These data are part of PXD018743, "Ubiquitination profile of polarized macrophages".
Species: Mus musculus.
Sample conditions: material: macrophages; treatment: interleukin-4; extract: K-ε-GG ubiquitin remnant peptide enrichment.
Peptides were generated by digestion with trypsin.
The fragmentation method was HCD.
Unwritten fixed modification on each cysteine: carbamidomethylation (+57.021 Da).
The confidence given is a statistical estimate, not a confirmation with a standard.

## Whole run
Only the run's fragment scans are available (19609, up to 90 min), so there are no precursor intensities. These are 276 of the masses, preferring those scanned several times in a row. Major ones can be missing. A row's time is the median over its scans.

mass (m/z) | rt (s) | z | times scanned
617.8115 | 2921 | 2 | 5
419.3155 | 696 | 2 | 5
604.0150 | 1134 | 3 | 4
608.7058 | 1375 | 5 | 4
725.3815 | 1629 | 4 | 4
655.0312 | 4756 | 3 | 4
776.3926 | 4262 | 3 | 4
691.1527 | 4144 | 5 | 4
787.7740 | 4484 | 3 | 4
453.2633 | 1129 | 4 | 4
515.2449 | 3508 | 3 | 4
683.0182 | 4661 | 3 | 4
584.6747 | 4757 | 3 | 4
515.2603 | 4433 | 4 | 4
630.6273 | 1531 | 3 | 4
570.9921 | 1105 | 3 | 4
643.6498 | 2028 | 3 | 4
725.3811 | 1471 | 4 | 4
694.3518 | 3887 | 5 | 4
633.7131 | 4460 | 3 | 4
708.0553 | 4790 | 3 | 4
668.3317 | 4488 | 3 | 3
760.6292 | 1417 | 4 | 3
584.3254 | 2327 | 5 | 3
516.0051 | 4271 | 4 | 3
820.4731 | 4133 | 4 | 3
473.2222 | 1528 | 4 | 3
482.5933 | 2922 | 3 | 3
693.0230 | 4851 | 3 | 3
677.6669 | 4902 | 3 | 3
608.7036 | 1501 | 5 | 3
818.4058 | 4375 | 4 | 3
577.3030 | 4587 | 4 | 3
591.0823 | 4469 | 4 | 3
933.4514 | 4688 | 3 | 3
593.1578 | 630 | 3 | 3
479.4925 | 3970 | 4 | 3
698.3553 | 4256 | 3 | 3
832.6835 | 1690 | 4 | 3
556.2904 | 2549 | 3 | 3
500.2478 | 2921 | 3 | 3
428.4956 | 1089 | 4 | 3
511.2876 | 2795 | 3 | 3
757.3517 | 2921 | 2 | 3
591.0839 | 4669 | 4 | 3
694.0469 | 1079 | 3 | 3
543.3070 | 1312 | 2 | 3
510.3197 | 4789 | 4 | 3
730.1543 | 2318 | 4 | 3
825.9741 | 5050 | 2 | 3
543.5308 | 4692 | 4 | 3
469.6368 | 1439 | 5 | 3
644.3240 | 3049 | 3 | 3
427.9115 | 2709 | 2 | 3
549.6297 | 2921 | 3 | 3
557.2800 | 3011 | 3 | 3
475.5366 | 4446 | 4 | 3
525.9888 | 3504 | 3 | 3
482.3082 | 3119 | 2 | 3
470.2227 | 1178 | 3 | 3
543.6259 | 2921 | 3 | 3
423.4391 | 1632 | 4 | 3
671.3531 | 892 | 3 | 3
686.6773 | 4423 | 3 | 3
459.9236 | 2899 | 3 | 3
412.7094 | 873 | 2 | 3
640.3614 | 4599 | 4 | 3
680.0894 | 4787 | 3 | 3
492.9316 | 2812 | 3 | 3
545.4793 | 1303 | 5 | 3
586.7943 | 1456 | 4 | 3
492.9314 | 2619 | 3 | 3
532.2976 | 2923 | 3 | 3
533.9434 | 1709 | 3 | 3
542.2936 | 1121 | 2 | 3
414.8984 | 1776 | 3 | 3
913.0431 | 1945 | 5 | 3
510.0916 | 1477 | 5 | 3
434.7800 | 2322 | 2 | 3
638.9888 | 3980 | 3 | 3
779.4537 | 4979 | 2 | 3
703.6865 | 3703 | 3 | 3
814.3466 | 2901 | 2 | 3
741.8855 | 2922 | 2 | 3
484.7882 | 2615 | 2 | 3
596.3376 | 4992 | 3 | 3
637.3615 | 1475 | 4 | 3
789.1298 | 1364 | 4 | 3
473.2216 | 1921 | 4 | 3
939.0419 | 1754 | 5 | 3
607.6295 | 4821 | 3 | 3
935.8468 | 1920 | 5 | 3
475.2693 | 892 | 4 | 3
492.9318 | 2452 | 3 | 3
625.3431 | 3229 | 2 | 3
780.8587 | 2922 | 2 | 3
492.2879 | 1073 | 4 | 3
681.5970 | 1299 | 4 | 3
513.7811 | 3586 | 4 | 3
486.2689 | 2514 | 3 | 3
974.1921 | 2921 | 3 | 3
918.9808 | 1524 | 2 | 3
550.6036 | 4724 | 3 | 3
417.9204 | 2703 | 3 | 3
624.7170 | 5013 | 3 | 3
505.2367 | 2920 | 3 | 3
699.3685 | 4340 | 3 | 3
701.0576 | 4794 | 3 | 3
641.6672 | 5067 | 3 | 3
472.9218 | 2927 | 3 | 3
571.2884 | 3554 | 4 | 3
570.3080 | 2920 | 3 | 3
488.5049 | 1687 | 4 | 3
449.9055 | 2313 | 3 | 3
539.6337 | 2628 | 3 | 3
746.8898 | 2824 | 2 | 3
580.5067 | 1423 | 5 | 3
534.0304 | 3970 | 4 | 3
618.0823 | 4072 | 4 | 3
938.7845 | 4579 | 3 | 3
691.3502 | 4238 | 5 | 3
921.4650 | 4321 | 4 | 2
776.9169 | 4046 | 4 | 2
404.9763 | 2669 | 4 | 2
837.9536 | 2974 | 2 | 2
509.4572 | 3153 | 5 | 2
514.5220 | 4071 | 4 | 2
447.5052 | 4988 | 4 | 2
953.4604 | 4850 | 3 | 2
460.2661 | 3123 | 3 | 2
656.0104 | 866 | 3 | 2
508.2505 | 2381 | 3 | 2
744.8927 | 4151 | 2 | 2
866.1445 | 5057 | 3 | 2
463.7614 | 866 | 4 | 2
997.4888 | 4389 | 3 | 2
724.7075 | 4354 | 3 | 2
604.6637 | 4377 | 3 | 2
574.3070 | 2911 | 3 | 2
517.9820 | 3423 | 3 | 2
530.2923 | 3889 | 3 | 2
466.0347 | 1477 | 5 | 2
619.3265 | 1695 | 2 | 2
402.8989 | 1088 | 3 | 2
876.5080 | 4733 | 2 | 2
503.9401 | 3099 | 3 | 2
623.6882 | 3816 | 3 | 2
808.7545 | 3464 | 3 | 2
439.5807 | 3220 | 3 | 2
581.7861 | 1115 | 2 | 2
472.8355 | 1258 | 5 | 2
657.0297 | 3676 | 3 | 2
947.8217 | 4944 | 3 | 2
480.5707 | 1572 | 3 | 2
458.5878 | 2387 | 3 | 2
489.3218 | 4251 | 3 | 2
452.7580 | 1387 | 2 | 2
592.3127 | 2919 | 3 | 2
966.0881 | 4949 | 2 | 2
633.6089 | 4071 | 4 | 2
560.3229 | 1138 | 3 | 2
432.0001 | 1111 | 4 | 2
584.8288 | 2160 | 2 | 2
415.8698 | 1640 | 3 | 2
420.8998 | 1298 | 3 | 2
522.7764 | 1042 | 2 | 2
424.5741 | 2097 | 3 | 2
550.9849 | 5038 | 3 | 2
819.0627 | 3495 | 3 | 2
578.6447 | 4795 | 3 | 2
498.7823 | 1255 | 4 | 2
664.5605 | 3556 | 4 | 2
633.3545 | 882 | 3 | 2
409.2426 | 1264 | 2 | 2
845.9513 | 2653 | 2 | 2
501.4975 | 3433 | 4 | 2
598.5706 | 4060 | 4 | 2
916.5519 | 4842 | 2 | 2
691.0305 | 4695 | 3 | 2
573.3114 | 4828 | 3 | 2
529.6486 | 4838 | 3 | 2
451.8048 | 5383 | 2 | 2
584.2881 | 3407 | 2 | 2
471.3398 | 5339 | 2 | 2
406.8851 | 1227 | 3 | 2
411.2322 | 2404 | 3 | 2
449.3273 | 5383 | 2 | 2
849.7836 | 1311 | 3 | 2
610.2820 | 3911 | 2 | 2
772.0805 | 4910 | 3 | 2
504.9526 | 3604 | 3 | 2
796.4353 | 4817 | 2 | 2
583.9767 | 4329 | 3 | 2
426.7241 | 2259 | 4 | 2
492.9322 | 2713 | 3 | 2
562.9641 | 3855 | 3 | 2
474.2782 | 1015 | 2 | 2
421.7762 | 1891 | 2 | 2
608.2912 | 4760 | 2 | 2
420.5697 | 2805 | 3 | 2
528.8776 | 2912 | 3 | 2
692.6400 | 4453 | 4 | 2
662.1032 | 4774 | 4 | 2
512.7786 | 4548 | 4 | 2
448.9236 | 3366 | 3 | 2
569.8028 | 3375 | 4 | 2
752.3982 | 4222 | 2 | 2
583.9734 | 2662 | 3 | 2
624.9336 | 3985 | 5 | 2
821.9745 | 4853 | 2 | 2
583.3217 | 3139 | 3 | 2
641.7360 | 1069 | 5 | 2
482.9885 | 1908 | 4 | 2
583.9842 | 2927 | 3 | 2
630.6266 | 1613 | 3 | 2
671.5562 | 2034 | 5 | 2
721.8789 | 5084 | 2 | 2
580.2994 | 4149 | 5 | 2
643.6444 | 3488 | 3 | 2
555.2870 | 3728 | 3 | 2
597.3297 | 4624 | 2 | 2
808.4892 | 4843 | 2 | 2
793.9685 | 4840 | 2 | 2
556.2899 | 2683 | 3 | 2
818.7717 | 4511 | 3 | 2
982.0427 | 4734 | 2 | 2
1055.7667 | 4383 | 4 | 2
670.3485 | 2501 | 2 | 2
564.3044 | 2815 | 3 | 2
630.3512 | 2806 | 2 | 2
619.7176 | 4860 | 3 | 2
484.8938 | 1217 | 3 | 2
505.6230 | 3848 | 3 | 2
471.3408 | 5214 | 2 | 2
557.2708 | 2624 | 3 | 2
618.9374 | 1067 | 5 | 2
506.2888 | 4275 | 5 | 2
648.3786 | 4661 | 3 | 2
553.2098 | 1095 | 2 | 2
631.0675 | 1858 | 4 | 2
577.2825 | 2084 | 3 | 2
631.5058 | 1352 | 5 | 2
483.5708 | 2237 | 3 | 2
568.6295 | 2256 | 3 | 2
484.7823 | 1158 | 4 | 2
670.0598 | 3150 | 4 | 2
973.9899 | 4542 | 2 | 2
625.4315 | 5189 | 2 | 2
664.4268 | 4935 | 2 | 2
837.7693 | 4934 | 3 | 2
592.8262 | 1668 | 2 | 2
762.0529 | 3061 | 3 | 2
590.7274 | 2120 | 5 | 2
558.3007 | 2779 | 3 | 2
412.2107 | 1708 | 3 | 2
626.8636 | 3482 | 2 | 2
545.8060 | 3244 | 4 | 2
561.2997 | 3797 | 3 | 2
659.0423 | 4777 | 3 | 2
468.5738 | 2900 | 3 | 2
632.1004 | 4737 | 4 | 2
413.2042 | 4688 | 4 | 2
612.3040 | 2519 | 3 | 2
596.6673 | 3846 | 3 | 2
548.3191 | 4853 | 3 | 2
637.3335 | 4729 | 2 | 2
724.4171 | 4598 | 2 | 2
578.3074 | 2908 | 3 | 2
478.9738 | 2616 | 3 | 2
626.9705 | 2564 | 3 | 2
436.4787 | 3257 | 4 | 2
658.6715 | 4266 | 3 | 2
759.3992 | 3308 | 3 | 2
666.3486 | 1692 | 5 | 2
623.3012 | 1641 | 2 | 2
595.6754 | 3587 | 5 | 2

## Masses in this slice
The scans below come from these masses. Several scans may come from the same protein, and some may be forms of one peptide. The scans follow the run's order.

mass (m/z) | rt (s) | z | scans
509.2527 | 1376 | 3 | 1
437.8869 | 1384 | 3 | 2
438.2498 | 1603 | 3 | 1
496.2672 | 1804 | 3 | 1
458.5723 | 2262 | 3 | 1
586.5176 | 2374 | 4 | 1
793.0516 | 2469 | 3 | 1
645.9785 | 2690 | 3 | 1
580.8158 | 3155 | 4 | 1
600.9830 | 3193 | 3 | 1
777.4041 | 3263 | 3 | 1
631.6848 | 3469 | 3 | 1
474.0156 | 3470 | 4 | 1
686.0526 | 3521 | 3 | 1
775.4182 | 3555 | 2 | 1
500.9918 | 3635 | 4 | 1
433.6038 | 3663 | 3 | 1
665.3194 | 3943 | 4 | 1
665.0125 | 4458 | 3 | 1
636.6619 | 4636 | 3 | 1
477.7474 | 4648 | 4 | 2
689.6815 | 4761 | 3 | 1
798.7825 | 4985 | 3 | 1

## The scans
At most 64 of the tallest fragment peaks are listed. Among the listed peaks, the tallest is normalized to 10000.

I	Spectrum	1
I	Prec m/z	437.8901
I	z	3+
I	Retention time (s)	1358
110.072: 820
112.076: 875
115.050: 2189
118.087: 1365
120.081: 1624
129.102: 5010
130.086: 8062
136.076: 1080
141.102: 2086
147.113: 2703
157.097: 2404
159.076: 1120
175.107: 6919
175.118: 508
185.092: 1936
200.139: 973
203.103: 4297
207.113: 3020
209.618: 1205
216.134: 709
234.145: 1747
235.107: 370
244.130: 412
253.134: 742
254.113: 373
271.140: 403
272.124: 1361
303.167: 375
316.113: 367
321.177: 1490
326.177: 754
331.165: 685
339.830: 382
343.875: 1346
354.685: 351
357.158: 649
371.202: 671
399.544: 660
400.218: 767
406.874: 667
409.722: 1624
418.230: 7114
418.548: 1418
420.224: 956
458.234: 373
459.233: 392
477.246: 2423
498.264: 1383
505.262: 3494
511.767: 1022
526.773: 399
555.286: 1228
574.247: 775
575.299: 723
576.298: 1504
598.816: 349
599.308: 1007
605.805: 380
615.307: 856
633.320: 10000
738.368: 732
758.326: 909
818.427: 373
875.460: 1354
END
Explained peaks: 147.113 [y1 +K], 234.145 [y2 +S], 321.177 [y3 +S], 418.230 [y4 +P], 209.618 [y4++], 505.262 [y5 +S], 253.134 [y5++], 576.298 [y6 +A], 633.320 [y7 +G], 875.460 [y8 +K[GG]], 511.767 [y9++ +F], 555.286 [y10++ +S], 605.805 [y11++ +T], 203.103 [b2 +TT], 129.102 [y1-H2O], 130.086 [y1-NH3], 216.134 [y2-H2O], 303.167 [y3-H2O], 400.218 [y4-H2O], 244.130 [y5-H2O++], 615.307 [y7-H2O], 185.092 [b2-H2O], 272.124 [b3-H2O], 331.165 [b5-H2O++], 175.107 [a2], 159.076 [internal AS], 207.113 [internal SF-CO], 235.107 [internal SF], 371.202 [internal K[GG]GA], 458.234 [internal K[GG]GAS], 459.233 [internal SFK[GG]-H2O], 477.246 [internal SFK[GG]], 120.081 [F immonium]
Putative peptide: TTSFK[GG]GASPSSK, probability 0.99
From: BTB/POZ domain-containing adapter for CUL3-mediated RhoA degradation protein 3 (Kctd10, Q922M3)

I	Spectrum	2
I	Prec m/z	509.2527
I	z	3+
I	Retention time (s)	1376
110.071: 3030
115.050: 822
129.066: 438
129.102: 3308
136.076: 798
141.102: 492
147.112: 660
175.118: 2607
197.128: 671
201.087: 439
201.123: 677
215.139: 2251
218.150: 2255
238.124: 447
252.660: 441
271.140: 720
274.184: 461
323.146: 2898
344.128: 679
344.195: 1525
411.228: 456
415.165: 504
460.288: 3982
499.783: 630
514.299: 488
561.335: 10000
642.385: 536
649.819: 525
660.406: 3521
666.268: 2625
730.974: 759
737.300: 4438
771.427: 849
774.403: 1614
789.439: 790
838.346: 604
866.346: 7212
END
Explained peaks: 147.112 [y1 +K], 218.150 [y2 +A], 460.288 [y3 +K[GG]], 561.335 [y4 +T], 660.406 [y5 +V], 789.439 [y6 +E], 323.146 [b3 +ANH], 666.268 [b6 +PMD], 737.300 [b7 +A], 866.346 [b8 +E], 129.102 [y1-H2O], 201.123 [y2-NH3], 771.427 [y6-H2O], 838.346 [a8], 201.087 [internal AE], 344.128 [internal PMD], 344.195 [internal TK[GG]], 415.165 [internal PMDA], 514.299 [internal VTK[GG]A], 110.071 [H immonium]
Putative peptide: ANHPMDAEVTK[GG]AK, probability 0.99
From: AP-2 complex subunit alpha-1 (Ap2a1, P17426)

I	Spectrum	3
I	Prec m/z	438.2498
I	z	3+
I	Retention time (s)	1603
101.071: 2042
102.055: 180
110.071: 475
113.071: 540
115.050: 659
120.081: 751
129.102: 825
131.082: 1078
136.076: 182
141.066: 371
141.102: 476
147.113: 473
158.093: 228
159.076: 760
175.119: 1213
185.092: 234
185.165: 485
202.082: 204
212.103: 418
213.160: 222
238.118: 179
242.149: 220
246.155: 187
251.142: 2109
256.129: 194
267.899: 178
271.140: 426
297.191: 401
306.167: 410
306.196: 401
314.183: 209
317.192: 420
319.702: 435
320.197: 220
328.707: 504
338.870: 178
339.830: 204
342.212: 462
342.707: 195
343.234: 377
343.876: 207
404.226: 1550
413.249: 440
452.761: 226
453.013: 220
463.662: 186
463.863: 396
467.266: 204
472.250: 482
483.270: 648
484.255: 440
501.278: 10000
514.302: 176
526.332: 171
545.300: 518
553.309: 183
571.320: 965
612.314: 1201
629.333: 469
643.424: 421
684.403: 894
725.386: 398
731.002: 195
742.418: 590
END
Explained peaks: 175.119 [y1 +R], 246.155 [y2 +A], 317.192 [y3 +A], 404.226 [y4 +S], 501.278 [y5 +P], 251.142 [y5++], 629.333 [y6 +Q], 742.418 [y7 +L], 159.076 [b2 +GT], 472.250 [b4 +AK[GG]], 571.320 [b5 +V], 684.403 [b6 +L], 342.707 [b6++], 158.093 [y1-NH3], 483.270 [y5-H2O], 484.255 [y5-NH3], 612.314 [y6-NH3], 306.167 [y6-H2O++], 725.386 [y7-NH3], 141.066 [b2-H2O], 212.103 [b3-H2O], 553.309 [b5-H2O], 131.082 [a2], 185.092 [internal PS], 185.165 [internal VL-CO], 213.160 [internal VL], 238.118 [internal PSA-H2O], 242.149 [internal LQ], 256.129 [internal PSA], 314.183 [internal AK[GG]], 342.212 [internal K[GG]V], 413.249 [internal AK[GG]V], 514.302 [internal TAK[GG]V], 526.332 [internal AK[GG]VL], 101.071 [Q immonium]
Putative peptide: GTAK[GG]VLQPSAAR, probability 0.99
From: Major vault protein (Mvp, Q9EQK5)

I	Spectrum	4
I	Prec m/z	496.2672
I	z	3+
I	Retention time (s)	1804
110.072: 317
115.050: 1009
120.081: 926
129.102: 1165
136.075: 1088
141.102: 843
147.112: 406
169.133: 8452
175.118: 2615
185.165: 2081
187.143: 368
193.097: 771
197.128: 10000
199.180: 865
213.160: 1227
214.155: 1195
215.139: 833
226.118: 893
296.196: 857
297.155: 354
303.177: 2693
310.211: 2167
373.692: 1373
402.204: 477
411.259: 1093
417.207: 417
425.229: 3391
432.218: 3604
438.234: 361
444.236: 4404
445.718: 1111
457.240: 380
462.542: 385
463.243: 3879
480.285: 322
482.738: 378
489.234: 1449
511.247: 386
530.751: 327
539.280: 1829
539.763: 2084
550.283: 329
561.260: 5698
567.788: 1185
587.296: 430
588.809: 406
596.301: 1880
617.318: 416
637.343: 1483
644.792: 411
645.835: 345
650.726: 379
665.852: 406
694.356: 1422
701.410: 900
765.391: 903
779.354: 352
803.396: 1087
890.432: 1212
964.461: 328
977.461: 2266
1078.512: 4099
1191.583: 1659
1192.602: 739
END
Explained peaks: 175.118 [y1 +R], 303.177 [y2 +Q], 432.218 [y3 +E], 561.260 [y4 +E], 803.396 [y5 +K[GG]], 402.204 [y5++], 890.432 [y6 +S], 445.718 [y6++], 977.461 [y7 +S], 489.234 [y7++], 1078.512 [y8 +T], 539.763 [y8++], 1191.583 [y9 +I], 596.301 [y9++], 645.835 [y10++ +V], 694.356 [y11++ +P], 463.243 [y11+++], 197.128 [b2 +VP], 296.196 [b3 +V], 530.751 [y8-H2O++], 587.296 [y9-H2O++], 169.133 [a2], 185.165 [internal VI-CO], 187.143 [internal IT-CO], 213.160 [internal VI], 215.139 [internal IT], 310.211 [internal PVI], 411.259 [internal PVIT], 417.207 [internal SSK[GG]]
Putative peptide: VPVITSSK[GG]EEQR, probability 0.99
From: BTB/POZ domain-containing adapter for CUL3-mediated RhoA degradation protein 3 (Kctd10, Q922M3)

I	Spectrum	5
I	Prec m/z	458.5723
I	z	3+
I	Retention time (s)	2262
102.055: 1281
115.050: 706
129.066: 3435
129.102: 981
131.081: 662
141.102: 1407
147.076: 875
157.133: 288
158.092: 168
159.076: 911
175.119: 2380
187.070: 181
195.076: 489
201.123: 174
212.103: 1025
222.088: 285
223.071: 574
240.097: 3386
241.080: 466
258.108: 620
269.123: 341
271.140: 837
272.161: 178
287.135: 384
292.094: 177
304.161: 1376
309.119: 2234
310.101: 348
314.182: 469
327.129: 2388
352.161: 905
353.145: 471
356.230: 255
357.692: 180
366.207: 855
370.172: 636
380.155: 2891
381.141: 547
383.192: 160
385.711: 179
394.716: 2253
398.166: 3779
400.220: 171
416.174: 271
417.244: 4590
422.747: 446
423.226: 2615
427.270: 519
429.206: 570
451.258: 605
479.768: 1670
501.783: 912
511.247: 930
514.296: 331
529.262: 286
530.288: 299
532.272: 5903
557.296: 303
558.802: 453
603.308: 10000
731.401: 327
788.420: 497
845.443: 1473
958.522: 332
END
Explained peaks: 175.119 [y1 +R], 304.161 [y2 +E], 417.244 [y3 +L], 532.272 [y4 +D], 603.308 [y5 +A], 845.443 [y6 +K[GG]], 423.226 [y6++], 958.522 [y7 +L], 479.768 [y7++], 558.802 [y9++ +SA], 258.108 [b2 +EQ], 416.174 [b4 +SA], 529.262 [b5 +L], 158.092 [y1-NH3], 287.135 [y2-NH3], 400.220 [y3-NH3], 240.097 [b2-H2O], 241.080 [b2-NH3], 327.129 [b3-H2O], 398.166 [b4-H2O], 511.247 [b5-H2O], 102.055 [a1], 131.081 [internal SA-CO], 159.076 [internal SA], 187.070 [internal AD], 272.161 [internal SAL], 314.182 [internal K[GG]A], 356.230 [internal LK[GG]], 429.206 [internal K[GG]AD], 514.296 [internal SALK[GG]]
Putative peptide: EQSALK[GG]ADLER, probability 0.99
From: Ataxin-3 (Atxn3, Q9CVD2)

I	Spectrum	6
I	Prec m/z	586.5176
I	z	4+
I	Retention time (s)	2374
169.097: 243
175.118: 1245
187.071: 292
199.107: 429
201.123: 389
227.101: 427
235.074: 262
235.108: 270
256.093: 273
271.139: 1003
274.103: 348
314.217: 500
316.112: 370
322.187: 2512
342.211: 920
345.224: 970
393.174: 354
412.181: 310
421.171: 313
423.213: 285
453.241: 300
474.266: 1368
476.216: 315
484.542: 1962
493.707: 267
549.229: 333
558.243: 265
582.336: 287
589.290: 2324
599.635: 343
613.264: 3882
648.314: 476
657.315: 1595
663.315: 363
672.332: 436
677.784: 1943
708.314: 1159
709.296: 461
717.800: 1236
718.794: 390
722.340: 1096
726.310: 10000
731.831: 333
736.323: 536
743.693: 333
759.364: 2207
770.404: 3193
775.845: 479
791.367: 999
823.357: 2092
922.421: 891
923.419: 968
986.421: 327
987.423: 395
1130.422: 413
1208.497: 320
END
Explained peaks: 175.118 [y1 +R], 322.187 [y2 +F], 708.314 [y5 +PCE], 613.264 [y10++], 677.784 [y11++ +E], 726.310 [y12++ +P], 484.542 [y12+++], 775.845 [y13++ +V], 274.103 [b3 +ASD], 421.171 [b4 +F], 549.229 [b5 +Q], 791.367 [b6 +K[GG]], 1208.497 [y10-NH3], 717.800 [y12-NH3++], 256.093 [b3-H2O], 393.174 [a4], 187.071 [internal EG], 199.107 [internal PE-CO], 227.101 [internal PE], 314.217 [internal K[GG]V-CO], 342.211 [internal K[GG]V]
Putative peptide: ASDFQK[GG]VPEGGCSRPCEFR selected as M+2, probability 0.99
From: NFX1-type zinc finger-containing protein 1 (Znfx1, Q8R151)

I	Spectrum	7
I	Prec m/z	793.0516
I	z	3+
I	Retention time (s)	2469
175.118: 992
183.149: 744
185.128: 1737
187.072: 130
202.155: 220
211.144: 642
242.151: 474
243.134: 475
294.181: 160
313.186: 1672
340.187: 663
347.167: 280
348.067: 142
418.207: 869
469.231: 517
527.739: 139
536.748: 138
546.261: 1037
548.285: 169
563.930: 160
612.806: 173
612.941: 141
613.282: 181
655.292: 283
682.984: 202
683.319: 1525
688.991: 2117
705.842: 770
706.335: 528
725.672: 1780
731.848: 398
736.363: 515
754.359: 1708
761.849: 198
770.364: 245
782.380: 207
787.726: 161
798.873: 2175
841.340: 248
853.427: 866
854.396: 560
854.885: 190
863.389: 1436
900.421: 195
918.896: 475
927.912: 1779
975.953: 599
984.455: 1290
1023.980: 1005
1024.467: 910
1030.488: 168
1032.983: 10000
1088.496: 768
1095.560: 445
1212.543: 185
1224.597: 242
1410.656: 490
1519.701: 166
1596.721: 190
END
Explained peaks: 175.118 [y1 +R], 347.167 [y3 +GD], 418.207 [y4 +A], 546.261 [y5 +Q], 683.319 [y6 +H], 754.359 [y7 +A], 853.427 [y8 +V], 1095.560 [y9 +K[GG]], 548.285 [y9++], 1224.597 [y10 +E], 612.806 [y10++], 1410.656 [y12 +GE], 705.842 [y12++], 770.364 [y13++ +E], 1596.721 [y14 +G], 798.873 [y14++], 863.389 [y15++ +E], 927.912 [y16++ +E], 984.455 [y17++ +L], 1032.983 [y18++ +P], 688.991 [y18+++], 185.128 [b2 +AL], 313.186 [b3 +Q], 761.849 [y13-NH3++], 854.396 [y15-H2O++], 854.885 [y15-NH3++], 918.896 [y16-H2O++], 975.953 [y17-NH3++], 1023.980 [y18-H2O++], 1024.467 [y18-NH3++], 1088.496 [y19-NH3++], 183.149 [internal PL-CO], 187.072 [internal EG], 211.144 [internal PL], 242.151 [internal LQ], 243.134 [internal LE], 340.187 [internal PLE], 469.231 [internal PLEE], 655.292 [internal PLEEGE]
Putative peptide: ALQPLEEGEGEEK[GG]VAHQAGDR, probability 0.99
From: Major vault protein (Mvp, Q9EQK5)

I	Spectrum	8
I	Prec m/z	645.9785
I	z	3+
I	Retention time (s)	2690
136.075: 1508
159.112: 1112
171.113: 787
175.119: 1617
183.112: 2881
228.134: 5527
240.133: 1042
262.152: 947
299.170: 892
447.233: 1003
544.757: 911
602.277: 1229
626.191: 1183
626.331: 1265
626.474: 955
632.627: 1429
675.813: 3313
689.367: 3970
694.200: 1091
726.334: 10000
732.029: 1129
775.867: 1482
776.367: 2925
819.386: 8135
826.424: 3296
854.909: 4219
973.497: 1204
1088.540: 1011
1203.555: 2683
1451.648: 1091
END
Explained peaks: 175.119 [y1 +R], 447.233 [y4 +NSA], 689.367 [y5 +K[GG]], 826.424 [y6 +H], 973.497 [y7 +F], 544.757 [y8++ +D], 1203.555 [y9 +D], 602.277 [y9++], 675.813 [y10++ +F], 1451.648 [y11 +T], 726.334 [y11++], 775.867 [y12++ +V], 819.386 [y13++ +S], 854.909 [y14++ +A], 228.134 [b3 +GAV], 299.170 [b4 +A], 171.113 [internal AV]
Putative peptide: GAVASVTFDDFHK[GG]NSAR, probability 0.99
From: Major vault protein (Mvp, Q9EQK5)

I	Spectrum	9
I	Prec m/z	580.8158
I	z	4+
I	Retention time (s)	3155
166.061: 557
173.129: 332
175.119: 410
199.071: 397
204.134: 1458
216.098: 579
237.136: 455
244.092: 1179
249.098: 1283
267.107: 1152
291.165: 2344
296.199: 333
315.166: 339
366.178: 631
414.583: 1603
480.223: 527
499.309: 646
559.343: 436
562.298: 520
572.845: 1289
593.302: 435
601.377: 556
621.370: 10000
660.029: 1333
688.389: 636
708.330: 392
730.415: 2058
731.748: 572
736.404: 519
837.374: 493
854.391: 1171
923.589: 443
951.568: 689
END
Explained peaks: 204.134 [y2 +GK], 291.165 [y3 +S], 499.309 [y9++], 572.845 [y10++ +F], 621.370 [y11++ +P], 414.583 [y11+++], 660.029 [y16+++], 244.092 [b2 +NE], 480.223 [b4 +VH], 593.302 [b5 +L], 708.330 [b6 +D], 837.374 [b7 +E], 216.098 [a2], 315.166 [a3], 237.136 [internal VH], 366.178 [internal EVH]
Putative peptide: NEVHLDEK[GG]PFLRPNIISGK, probability 0.99
From: NFX1-type zinc finger-containing protein 1 (Znfx1, Q8R151)

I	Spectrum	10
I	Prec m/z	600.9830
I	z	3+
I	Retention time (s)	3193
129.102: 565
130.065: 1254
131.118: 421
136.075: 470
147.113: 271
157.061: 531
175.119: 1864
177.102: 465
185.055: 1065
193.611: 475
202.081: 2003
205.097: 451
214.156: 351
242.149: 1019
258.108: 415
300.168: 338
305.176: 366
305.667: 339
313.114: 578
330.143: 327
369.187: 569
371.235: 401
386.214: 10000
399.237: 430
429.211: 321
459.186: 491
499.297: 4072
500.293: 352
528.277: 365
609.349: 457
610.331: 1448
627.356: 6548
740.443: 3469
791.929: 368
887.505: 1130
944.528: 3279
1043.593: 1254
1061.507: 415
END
Explained peaks: 175.119 [y1 +R], 386.214 [y3 +PN], 193.611 [y3++], 499.297 [y4 +I], 627.356 [y5 +Q], 740.443 [y6 +L], 887.505 [y7 +F], 944.528 [y8 +G], 1043.593 [y9 +V], 202.081 [b2 +SN], 330.143 [b3 +Q], 459.186 [b4 +E], 429.211 [b7++ +GK[GG]V], 1061.507 [b9 +GF], 369.187 [y3-NH3], 610.331 [y5-NH3], 305.667 [y5-NH3++], 791.929 [y13-NH3++], 185.055 [b2-NH3], 313.114 [b3-NH3], 177.102 [internal GF-CO], 205.097 [internal GF], 214.156 [internal LQ-CO], 242.149 [internal LQ], 258.108 [internal QE], 300.168 [internal GK[GG]], 399.237 [internal GK[GG]V], 528.277 [internal EGK[GG]V]
Putative peptide: SNQEGK[GG]VGFLQIPNR, probability 0.99
From: NFX1-type zinc finger-containing protein 1 (Znfx1, Q8R151)

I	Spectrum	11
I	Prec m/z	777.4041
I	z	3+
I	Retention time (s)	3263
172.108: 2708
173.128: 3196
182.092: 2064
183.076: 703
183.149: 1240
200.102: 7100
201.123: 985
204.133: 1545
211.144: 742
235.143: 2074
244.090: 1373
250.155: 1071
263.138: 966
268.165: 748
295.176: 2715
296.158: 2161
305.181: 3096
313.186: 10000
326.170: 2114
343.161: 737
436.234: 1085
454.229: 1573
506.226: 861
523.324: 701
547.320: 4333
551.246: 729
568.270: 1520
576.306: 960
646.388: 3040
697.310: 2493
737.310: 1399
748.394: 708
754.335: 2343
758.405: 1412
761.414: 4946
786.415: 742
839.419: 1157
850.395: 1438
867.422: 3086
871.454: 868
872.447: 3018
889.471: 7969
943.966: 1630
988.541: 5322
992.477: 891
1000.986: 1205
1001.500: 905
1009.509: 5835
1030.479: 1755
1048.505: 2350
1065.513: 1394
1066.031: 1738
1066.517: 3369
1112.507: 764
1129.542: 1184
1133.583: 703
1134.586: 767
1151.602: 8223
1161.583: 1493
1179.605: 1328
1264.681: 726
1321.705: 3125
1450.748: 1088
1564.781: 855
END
Explained peaks: 204.133 [y2 +GK], 305.181 [y3 +T], 547.320 [y4 +K[GG]], 646.388 [y5 +V], 761.414 [y6 +D], 889.471 [y7 +Q], 988.541 [y8 +V], 1151.602 [y9 +Y], 576.306 [y9++], 1264.681 [y10 +I], 1321.705 [y11 +G], 1450.748 [y12 +E], 1564.781 [y13 +N], 200.102 [b2 +QA], 313.186 [b3 +I], 523.324 [b5 +PL], 1066.517 [b10], 1179.605 [b11 +I], 871.454 [y7-H2O], 872.447 [y7-NH3], 436.234 [y7-H2O++], 1133.583 [y9-H2O], 1134.586 [y9-NH3], 1000.986 [y17-NH3++], 182.092 [b2-H2O], 183.076 [b2-NH3], 295.176 [b3-H2O], 296.158 [b3-NH3], 748.394 [b7-H2O], 992.477 [b9-NH3], 1048.505 [b10-H2O], 1161.583 [b11-H2O], 172.108 [a2], 183.149 [internal IP-CO], 211.144 [internal IP], 235.143 [internal YV-CO], 263.138 [internal YV], 326.170 [internal PLD], 343.161 [internal VQD], 454.229 [internal PLDQ], 506.226 [internal YVQD], 568.270 [internal PLDQN], 697.310 [internal PLDQNE]
Putative peptide: QAIPLDQNEGIYVQDVK[GG]TGK, probability 0.99
From: Major vault protein (Mvp, Q9EQK5)

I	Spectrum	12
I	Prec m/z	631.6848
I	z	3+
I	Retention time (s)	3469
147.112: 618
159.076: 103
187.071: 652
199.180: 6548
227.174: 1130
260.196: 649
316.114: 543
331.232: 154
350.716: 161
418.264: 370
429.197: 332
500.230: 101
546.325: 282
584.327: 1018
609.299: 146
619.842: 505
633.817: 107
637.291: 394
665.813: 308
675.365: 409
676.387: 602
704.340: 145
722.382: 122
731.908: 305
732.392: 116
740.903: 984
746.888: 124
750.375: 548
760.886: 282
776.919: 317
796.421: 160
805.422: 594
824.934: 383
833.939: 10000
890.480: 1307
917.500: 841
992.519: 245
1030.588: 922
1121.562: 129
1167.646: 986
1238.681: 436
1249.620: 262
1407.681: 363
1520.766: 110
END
Explained peaks: 147.112 [y1 +K], 260.196 [y2 +L], 331.232 [y3 +A], 418.264 [y4 +S], 546.325 [y5 +Q], 675.365 [y6 +E], 917.500 [y7 +K[GG]], 1030.588 [y8 +L], 1167.646 [y9 +H], 584.327 [y9++], 1238.681 [y10 +A], 619.842 [y10++], 676.387 [y11++ +L], 740.903 [y12++ +E], 805.422 [y13++ +E], 833.939 [y14++ +G], 890.480 [y15++ +I], 227.174 [b2 +LI], 731.908 [y12-H2O++], 732.392 [y12-NH3++], 796.421 [y13-H2O++], 824.934 [y14-H2O++], 199.180 [a2], 159.076 [internal SA], 187.071 [internal GE], 316.114 [internal GEE], 429.197 [internal IGEE]
Putative peptide: LIGEELAHLK[GG]EQSALK, probability 0.99
From: Ataxin-3 (Atxn3, Q9CVD2)

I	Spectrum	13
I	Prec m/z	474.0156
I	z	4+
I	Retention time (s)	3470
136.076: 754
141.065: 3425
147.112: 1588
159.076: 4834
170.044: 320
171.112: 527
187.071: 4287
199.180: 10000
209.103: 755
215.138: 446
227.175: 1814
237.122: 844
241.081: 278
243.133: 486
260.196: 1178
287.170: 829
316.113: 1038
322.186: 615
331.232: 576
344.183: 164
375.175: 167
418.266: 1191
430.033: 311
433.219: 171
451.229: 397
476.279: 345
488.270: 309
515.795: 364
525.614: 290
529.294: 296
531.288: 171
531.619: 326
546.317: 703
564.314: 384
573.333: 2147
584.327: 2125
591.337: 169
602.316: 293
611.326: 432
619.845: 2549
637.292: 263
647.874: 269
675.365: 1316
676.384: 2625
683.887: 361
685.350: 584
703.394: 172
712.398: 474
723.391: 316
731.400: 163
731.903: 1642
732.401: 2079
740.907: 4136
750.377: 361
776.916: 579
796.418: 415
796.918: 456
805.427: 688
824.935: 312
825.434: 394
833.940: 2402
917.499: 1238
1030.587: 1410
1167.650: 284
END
Same neutral mass as scan 12, in a different charge state and at about the same time. Shared peaks include that scan's y8, y9, y9++, y10++, y11++, y12++, y13++ and y14++.
Explained peaks: 147.112 [y1 +K], 260.196 [y2 +L], 331.232 [y3 +A], 418.266 [y4 +S], 546.317 [y5 +Q], 675.365 [y6 +E], 917.499 [y7 +K[GG]], 1030.587 [y8 +L], 515.795 [y8++], 1167.650 [y9 +H], 584.327 [y9++], 619.845 [y10++ +A], 676.384 [y11++ +L], 740.907 [y12++ +E], 805.427 [y13++ +E], 833.940 [y14++ +G], 227.175 [b2 +LI], 529.294 [y5-NH3], 611.326 [y10-NH3++], 731.903 [y12-H2O++], 732.401 [y12-NH3++], 796.418 [y13-H2O++], 796.918 [y13-NH3++], 824.935 [y14-H2O++], 825.434 [y14-NH3++], 199.180 [a2], 141.065 [internal SA-H2O], 159.076 [internal SA], 171.112 [internal IG], 187.071 [internal GE], 209.103 [internal AH], 215.138 [internal EL-CO], 243.133 [internal EL], 316.113 [internal GEE], 322.186 [internal LAH], 451.229 [internal ELAH]
Putative peptide: LIGEELAHLK[GG]EQSALK, probability 0.99
From: Ataxin-3 (Atxn3, Q9CVD2)

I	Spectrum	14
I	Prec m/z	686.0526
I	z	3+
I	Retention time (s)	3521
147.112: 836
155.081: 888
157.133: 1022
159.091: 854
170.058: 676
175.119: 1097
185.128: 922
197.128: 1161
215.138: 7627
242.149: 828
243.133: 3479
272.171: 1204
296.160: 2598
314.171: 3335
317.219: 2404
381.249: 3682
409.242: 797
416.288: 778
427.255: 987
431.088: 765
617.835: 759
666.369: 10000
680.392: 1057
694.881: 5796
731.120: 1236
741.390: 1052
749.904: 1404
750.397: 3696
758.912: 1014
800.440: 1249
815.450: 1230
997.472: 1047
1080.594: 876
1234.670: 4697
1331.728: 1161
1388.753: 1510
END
Explained peaks: 147.112 [y1 +K], 317.219 [y3 +GL], 416.288 [y4 +V], 680.392 [y6 +TY], 1080.594 [y9 +TGK[GG]], 1234.670 [y11 +PG], 617.835 [y11++], 1331.728 [y12 +P], 666.369 [y12++], 1388.753 [y13 +G], 694.881 [y13++], 758.912 [y14++ +Q], 815.450 [y15++ +I], 243.133 [b2 +EL], 314.171 [b3 +A], 427.255 [b4 +I], 749.904 [y14-H2O++], 750.397 [y14-NH3++], 296.160 [b3-H2O], 409.242 [b4-H2O], 215.138 [a2], 155.081 [internal GP], 157.133 [internal LA-CO], 185.128 [internal LA], 242.149 [internal IQ]
Putative peptide: ELAIIQGPPGTGK[GG]TYVGLK, probability 0.99
From: NFX1-type zinc finger-containing protein 1 (Znfx1, Q8R151)

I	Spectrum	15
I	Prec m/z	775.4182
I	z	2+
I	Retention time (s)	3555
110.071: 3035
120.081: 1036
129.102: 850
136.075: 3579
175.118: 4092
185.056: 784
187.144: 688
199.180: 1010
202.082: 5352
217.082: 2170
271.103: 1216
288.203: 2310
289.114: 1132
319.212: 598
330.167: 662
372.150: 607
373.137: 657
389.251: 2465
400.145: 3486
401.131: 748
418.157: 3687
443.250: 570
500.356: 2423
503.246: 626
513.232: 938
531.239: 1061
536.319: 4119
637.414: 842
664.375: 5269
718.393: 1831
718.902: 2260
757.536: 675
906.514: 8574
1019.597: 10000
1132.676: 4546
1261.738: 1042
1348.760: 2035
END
Explained peaks: 175.118 [y1 +R], 288.203 [y2 +L], 389.251 [y3 +T], 536.319 [y4 +F], 664.375 [y5 +Q], 906.514 [y6 +K[GG]], 1019.597 [y7 +L], 1132.676 [y8 +I], 1261.738 [y9 +E], 1348.760 [y10 +S], 202.082 [b2 +SN], 289.114 [b3 +S], 418.157 [b4 +E], 531.239 [b5 +I], 185.056 [b2-NH3], 271.103 [b3-H2O], 400.145 [b4-H2O], 401.131 [b4-NH3], 513.232 [b5-H2O], 503.246 [a5], 217.082 [internal SE], 330.167 [internal SEI], 443.250 [internal SEIL], 120.081 [F immonium]
Putative peptide: SNSEILK[GG]QFTLR, probability 0.99
From: NFX1-type zinc finger-containing protein 1 (Znfx1, Q8R151)

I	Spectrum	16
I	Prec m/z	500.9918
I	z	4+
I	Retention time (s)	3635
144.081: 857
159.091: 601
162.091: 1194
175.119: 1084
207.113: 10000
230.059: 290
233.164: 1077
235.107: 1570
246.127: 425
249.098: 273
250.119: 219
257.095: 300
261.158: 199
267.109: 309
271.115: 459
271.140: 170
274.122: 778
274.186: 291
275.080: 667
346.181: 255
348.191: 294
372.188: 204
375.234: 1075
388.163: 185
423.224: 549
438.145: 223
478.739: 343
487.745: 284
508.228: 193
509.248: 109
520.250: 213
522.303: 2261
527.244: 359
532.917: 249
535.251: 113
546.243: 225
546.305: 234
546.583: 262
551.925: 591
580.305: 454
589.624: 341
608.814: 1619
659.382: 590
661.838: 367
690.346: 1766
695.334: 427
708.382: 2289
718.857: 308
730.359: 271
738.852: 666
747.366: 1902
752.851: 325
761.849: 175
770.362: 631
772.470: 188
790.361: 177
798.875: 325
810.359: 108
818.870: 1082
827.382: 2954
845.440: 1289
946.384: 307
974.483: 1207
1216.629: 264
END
Explained peaks: 175.119 [y1 +R], 274.186 [y2 +V], 375.234 [y3 +T], 522.303 [y4 +F], 708.382 [y5 +W], 845.440 [y6 +H], 423.224 [y6++], 974.483 [y7 +E], 487.745 [y7++], 1216.629 [y8 +K[GG]], 608.814 [y8++], 690.346 [y9++ +Y], 747.366 [y10++ +N], 827.382 [y11++ +C], 551.925 [y11+++], 589.624 [y12+++ +I], 235.107 [b2 +SF], 348.191 [b3 +I], 346.181 [y5-NH3++], 478.739 [y7-H2O++], 738.852 [y10-NH3++], 818.870 [y11-NH3++], 207.113 [a2], 233.164 [internal FI-CO], 246.127 [internal IC-CO], 249.098 [internal EH-H2O], 261.158 [internal FI], 267.109 [internal EH], 274.122 [internal IC], 275.080 [internal CN], 372.188 [internal K[GG]E], 388.163 [internal ICN], 438.145 [internal CNY], 509.248 [internal K[GG]EH], 520.250 [internal NYK[GG]], 535.251 [internal YK[GG]E], 159.091 [W immonium]
Putative peptide: SFICNYK[GG]EHWFTVR, probability 0.99
From: Ataxin-3 (Atxn3, Q9CVD2)

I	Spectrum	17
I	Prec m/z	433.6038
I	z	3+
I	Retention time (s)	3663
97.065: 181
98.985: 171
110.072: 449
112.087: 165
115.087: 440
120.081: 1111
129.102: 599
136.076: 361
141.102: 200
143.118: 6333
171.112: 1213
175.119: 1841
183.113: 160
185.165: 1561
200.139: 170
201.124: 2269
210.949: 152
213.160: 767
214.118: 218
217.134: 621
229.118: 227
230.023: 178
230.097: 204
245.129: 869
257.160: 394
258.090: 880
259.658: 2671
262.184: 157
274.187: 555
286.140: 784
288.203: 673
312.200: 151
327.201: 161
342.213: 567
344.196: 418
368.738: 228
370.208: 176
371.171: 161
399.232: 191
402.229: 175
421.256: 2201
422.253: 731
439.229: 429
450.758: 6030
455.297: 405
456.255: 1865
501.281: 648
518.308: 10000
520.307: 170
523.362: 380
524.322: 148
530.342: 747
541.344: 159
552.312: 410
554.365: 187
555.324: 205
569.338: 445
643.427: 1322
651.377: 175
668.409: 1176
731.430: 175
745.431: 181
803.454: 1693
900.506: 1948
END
Explained peaks: 175.119 [y1 +R], 274.187 [y2 +V], 421.256 [y3 +F], 518.308 [y4 +P], 259.658 [y4++], 745.431 [y6 +NI], 213.160 [b2 +LV], 455.297 [b3 +K[GG]], 554.365 [b4 +V], 668.409 [b5 +N], 257.160 [y2-NH3], 501.281 [y4-NH3], 651.377 [b5-NH3], 185.165 [a2], 327.201 [internal VNI], 344.196 [internal PFV], 456.255 [internal K[GG]VN], 555.324 [internal VK[GG]VN], 569.338 [internal K[GG]VNI], 112.087 [R-NH3 immonium], 120.081 [F immonium]
Putative peptide: LVK[GG]VNIPFVR, probability 0.99
From: NFX1-type zinc finger-containing protein 1 (Znfx1, Q8R151)

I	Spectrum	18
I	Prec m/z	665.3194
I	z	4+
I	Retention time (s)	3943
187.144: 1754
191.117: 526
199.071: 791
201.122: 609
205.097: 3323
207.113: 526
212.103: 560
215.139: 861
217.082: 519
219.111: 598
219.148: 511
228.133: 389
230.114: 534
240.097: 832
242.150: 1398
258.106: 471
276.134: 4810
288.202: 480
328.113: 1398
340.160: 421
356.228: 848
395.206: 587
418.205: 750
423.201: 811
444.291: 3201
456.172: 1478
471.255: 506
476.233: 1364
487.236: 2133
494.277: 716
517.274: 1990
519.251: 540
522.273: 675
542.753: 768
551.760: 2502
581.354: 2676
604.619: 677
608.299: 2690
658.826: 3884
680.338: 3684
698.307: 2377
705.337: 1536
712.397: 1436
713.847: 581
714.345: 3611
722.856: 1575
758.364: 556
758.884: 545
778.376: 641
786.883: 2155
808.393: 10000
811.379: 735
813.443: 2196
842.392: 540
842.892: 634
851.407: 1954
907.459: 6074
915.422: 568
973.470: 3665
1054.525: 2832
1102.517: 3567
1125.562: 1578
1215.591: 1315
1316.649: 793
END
Explained peaks: 288.202 [y2 +LR], 444.291 [y4 +GV], 581.354 [y5 +H], 712.397 [y6 +M], 813.443 [y7 +T], 973.470 [y8 +C], 487.236 [y8++], 1102.517 [y9 +E], 551.760 [y9++], 1215.591 [y10 +L], 608.299 [y10++], 1316.649 [y11 +T], 658.826 [y11++], 722.856 [y12++ +Q], 758.364 [y13++ +A], 786.883 [y14++ +G], 851.407 [y15++ +E], 915.422 [y16++ +Q], 217.082 [b2 +ES], 542.753 [y9-H2O++], 713.847 [y12-H2O++], 714.345 [y12-NH3++], 778.376 [y14-NH3++], 842.392 [y15-H2O++], 842.892 [y15-NH3++], 199.071 [b2-H2O], 328.113 [b3-H2O], 456.172 [b4-H2O], 698.307 [b5-H2O], 811.379 [b6-H2O], 187.144 [internal TL-CO], 212.103 [internal QT-H2O], 215.139 [internal TL], 230.114 [internal QT], 240.097 [internal EQ-H2O], 242.150 [internal LQ], 258.106 [internal EQ], 356.228 [internal K[GG]L]
Putative peptide: ESEQK[GG]LQEGAQTLECTMHGVLR, probability 0.99
From: NFX1-type zinc finger-containing protein 1 (Znfx1, Q8R151)

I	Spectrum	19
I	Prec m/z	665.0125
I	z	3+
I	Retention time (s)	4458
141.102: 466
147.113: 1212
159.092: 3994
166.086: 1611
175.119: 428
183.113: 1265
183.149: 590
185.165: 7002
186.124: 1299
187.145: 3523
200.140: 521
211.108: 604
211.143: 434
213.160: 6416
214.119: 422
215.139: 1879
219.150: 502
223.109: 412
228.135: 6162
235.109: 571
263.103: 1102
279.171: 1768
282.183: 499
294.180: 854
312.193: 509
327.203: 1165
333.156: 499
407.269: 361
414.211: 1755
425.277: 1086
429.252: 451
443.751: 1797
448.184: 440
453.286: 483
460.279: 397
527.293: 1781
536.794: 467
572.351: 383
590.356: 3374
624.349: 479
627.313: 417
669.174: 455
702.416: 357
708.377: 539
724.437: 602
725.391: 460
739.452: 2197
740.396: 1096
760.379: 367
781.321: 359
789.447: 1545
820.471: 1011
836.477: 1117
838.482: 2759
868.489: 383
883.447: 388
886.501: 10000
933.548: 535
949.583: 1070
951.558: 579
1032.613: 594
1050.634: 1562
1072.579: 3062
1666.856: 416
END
Explained peaks: 147.113 [y1 +K], 460.279 [y4 +EAL], 702.416 [y5 +K[GG]], 789.447 [y6 +S], 886.501 [y7 +P], 443.751 [y7++], 1072.579 [y8 +W], 536.794 [y8++], 760.379 [y12++], 883.447 [y14++ +VF], 627.313 [y15+++ +N], 228.135 [b2 +IN], 327.203 [b3 +V], 868.489 [y7-H2O], 211.108 [b2-NH3], 200.140 [a2], 333.156 [internal FGQ], 448.184 [internal DFGQ], 740.396 [internal PSK[GG]EAL], 159.092 [W immonium]
Putative peptide: INVFDFGQWPSK[GG]EALK, probability 0.98
From: NFX1-type zinc finger-containing protein 1 (Znfx1, Q8R151)

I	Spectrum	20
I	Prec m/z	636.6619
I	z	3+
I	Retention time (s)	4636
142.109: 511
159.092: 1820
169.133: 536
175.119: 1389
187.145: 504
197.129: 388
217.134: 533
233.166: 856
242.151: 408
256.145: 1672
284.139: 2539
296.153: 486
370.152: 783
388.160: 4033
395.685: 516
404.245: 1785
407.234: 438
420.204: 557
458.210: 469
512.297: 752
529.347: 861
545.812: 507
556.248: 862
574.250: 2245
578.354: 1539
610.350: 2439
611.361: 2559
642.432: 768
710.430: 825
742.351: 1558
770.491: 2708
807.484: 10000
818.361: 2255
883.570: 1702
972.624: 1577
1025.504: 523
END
Explained peaks: 175.119 [y1 +R], 512.297 [y4 +HLS], 611.361 [y5 +V], 710.430 [y6 +V], 807.484 [y7 +P], 404.245 [y7++], 545.812 [y9++ +PW], 388.160 [b3 +SYH], 818.361 [b6 +WPF], 458.210 [b7++ +P], 370.152 [b3-H2O], 169.133 [internal PV-CO], 197.129 [internal PV], 256.145 [internal WP-CO], 284.139 [internal WP], 159.092 [W immonium]
Putative peptide: SYHWPFPWPVVHLSR, probability 0.99
From: Phosphatidylcholine:ceramide cholinephosphotransferase 1 (Sgms1, Q8VCQ6)

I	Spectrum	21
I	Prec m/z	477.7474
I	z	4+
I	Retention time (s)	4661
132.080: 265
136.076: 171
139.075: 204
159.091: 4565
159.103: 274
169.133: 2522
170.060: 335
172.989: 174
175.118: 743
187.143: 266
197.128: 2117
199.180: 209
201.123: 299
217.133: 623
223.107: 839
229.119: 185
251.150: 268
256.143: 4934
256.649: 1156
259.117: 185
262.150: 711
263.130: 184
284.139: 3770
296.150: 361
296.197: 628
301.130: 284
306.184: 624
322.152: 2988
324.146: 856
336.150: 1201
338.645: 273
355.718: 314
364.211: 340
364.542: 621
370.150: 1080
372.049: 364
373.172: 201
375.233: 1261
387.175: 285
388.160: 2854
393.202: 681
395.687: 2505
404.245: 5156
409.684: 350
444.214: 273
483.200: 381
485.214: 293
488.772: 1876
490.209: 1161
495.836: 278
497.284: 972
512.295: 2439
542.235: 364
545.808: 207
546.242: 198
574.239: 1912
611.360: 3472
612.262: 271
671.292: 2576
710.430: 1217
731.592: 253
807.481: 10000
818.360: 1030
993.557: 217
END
The same neutral mass as scan 20, in a different charge state and at about the same time. Recurring here: scan 20's b6, y1, y4, y5, y6, y7, y7++ and y9++.
Explained peaks: 175.118 [y1 +R], 262.150 [y2 +S], 375.233 [y3 +L], 512.295 [y4 +H], 256.649 [y4++], 611.360 [y5 +V], 306.184 [y5++], 710.430 [y6 +V], 355.718 [y6++], 807.481 [y7 +P], 404.245 [y7++], 993.557 [y8 +W], 497.284 [y8++], 545.808 [y9++ +P], 364.211 [y9+++], 388.160 [b3 +SYH], 574.239 [b4 +W], 671.292 [b5 +P], 336.150 [b5++], 818.360 [b6 +F], 409.684 [b6++], 488.772 [y8-NH3++], 370.150 [b3-H2O], 223.107 [a2], 546.242 [a4], 169.133 [internal PV-CO], 197.128 [internal PV], 201.123 [internal LS], 251.150 [internal HL], 256.143 [internal WP-CO], 284.139 [internal WP], 296.150 [internal HW-CO], 296.197 [internal PVV], 301.130 [internal YH], 324.146 [internal HW], 136.076 [Y immonium], 159.091 [W immonium]
Putative peptide: SYHWPFPWPVVHLSR, probability 0.99
From: Phosphatidylcholine:ceramide cholinephosphotransferase 1 (Sgms1, Q8VCQ6)

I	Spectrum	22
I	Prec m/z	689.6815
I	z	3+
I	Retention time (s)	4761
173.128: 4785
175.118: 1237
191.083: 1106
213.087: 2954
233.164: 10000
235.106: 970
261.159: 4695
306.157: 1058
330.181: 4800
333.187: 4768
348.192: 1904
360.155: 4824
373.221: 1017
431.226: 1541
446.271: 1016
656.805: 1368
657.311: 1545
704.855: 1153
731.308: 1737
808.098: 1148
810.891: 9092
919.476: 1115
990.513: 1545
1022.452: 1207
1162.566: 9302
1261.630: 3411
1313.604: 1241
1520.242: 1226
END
Explained peaks: 175.118 [y1 +R], 333.187 [y3 +AS], 446.271 [y4 +I], 919.476 [y7 +CK[GG]A], 990.513 [y8 +A], 1162.566 [y10 +GD], 1261.630 [y11 +V], 704.855 [y12++ +F], 810.891 [y14++ +PD], 261.159 [b2 +LF], 348.192 [b3 +S], 330.181 [b3-H2O], 233.164 [a2], 213.087 [internal PD], 235.106 [internal FS], 360.155 [internal PDF], 431.226 [internal FSVP]
Putative peptide: LFSVPDFVGDACK[GG]AIASR, probability 0.99
From: Major vault protein (Mvp, Q9EQK5)

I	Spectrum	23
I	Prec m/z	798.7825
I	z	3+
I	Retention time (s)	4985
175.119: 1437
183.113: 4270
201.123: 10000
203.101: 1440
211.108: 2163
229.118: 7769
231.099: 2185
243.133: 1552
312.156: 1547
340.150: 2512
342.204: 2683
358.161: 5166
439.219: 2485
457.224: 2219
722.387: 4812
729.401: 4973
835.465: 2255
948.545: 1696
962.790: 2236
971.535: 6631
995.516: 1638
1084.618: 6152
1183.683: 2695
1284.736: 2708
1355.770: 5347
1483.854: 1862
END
Explained peaks: 175.119 [y1 +R], 729.401 [y6], 971.535 [y7 +K[GG]], 1084.618 [y8 +I], 1183.683 [y9 +V], 1284.736 [y10 +T], 1355.770 [y11 +A], 229.118 [b2 +EV], 358.161 [b3 +E], 457.224 [b4 +V], 211.108 [b2-H2O], 340.150 [b3-H2O], 439.219 [b4-H2O], 201.123 [a2], 243.133 [internal EI], 342.204 [internal VEI]
Putative peptide: EVEVVEIIQATVIK[GG]QNQALR, probability 0.99
From: Major vault protein (Mvp, Q9EQK5)

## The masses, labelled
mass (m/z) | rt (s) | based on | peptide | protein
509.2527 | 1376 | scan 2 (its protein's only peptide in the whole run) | ANHPMDAEVTK[GG]AK | Ap2a1 (rests on one peptide)
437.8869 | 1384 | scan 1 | TTSFK[GG]GASPSSK | Kctd10
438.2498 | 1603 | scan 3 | GTAK[GG]VLQPSAAR | Mvp
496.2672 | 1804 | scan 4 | VPVITSSK[GG]EEQR | Kctd10
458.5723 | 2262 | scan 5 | EQSALK[GG]ADLER | Atxn3
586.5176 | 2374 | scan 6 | ASDFQK[GG]VPEGGCSRPCEFR selected as M+2 | Znfx1
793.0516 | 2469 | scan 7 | ALQPLEEGEGEEK[GG]VAHQAGDR | Mvp
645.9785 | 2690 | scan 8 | GAVASVTFDDFHK[GG]NSAR | Mvp
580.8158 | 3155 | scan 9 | NEVHLDEK[GG]PFLRPNIISGK | Znfx1
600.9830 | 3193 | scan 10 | SNQEGK[GG]VGFLQIPNR | Znfx1
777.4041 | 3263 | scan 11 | QAIPLDQNEGIYVQDVK[GG]TGK | Mvp
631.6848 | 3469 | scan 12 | LIGEELAHLK[GG]EQSALK | Atxn3
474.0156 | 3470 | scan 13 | LIGEELAHLK[GG]EQSALK | Atxn3
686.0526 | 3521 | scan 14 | ELAIIQGPPGTGK[GG]TYVGLK | Znfx1
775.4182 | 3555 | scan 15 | SNSEILK[GG]QFTLR | Znfx1
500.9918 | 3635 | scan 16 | SFICNYK[GG]EHWFTVR | Atxn3
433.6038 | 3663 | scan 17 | LVK[GG]VNIPFVR | Znfx1
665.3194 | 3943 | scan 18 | ESEQK[GG]LQEGAQTLECTMHGVLR | Znfx1
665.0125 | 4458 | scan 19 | INVFDFGQWPSK[GG]EALK | Znfx1
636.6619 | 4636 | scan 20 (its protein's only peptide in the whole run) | SYHWPFPWPVVHLSR | Sgms1 (rests on one peptide)
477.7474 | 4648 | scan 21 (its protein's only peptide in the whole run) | SYHWPFPWPVVHLSR | Sgms1 (rests on one peptide)
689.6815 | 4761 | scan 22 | LFSVPDFVGDACK[GG]AIASR | Mvp
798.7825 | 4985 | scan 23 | EVEVVEIIQATVIK[GG]QNQALR | Mvp

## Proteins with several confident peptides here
- Scans 1 and 4: 2 peptides of BTB/POZ domain-containing adapter for CUL3-mediated RhoA degradation protein 3 (Kctd10, Q922M3). These scans cover residues 21-32 and 140-151 of its 315 residues.
- Scans 3, 7, 8, 11, 22 and 23: 6 peptides of Major vault protein (Mvp, Q9EQK5). These scans cover residues 156-175, 336-356, 378-397, 441-452, 561-578 and 581-597 of its 861 residues.
- Scans 5, 12, 13 and 16: 3 peptides of Ataxin-3 (Atxn3, Q9CVD2). These scans cover residues 111-124 and 191-211 of its 355 residues.
- Scans 6, 9, 10, 14, 15, 17, 18 and 19: 8 peptides of NFX1-type zinc finger-containing protein 1 (Znfx1, Q8R151). These scans cover residues 336-354, 575-590, 606-624, 677-688, 717-738, 1052-1061, 1195-1209 and 1270-1288 of its 1909 residues.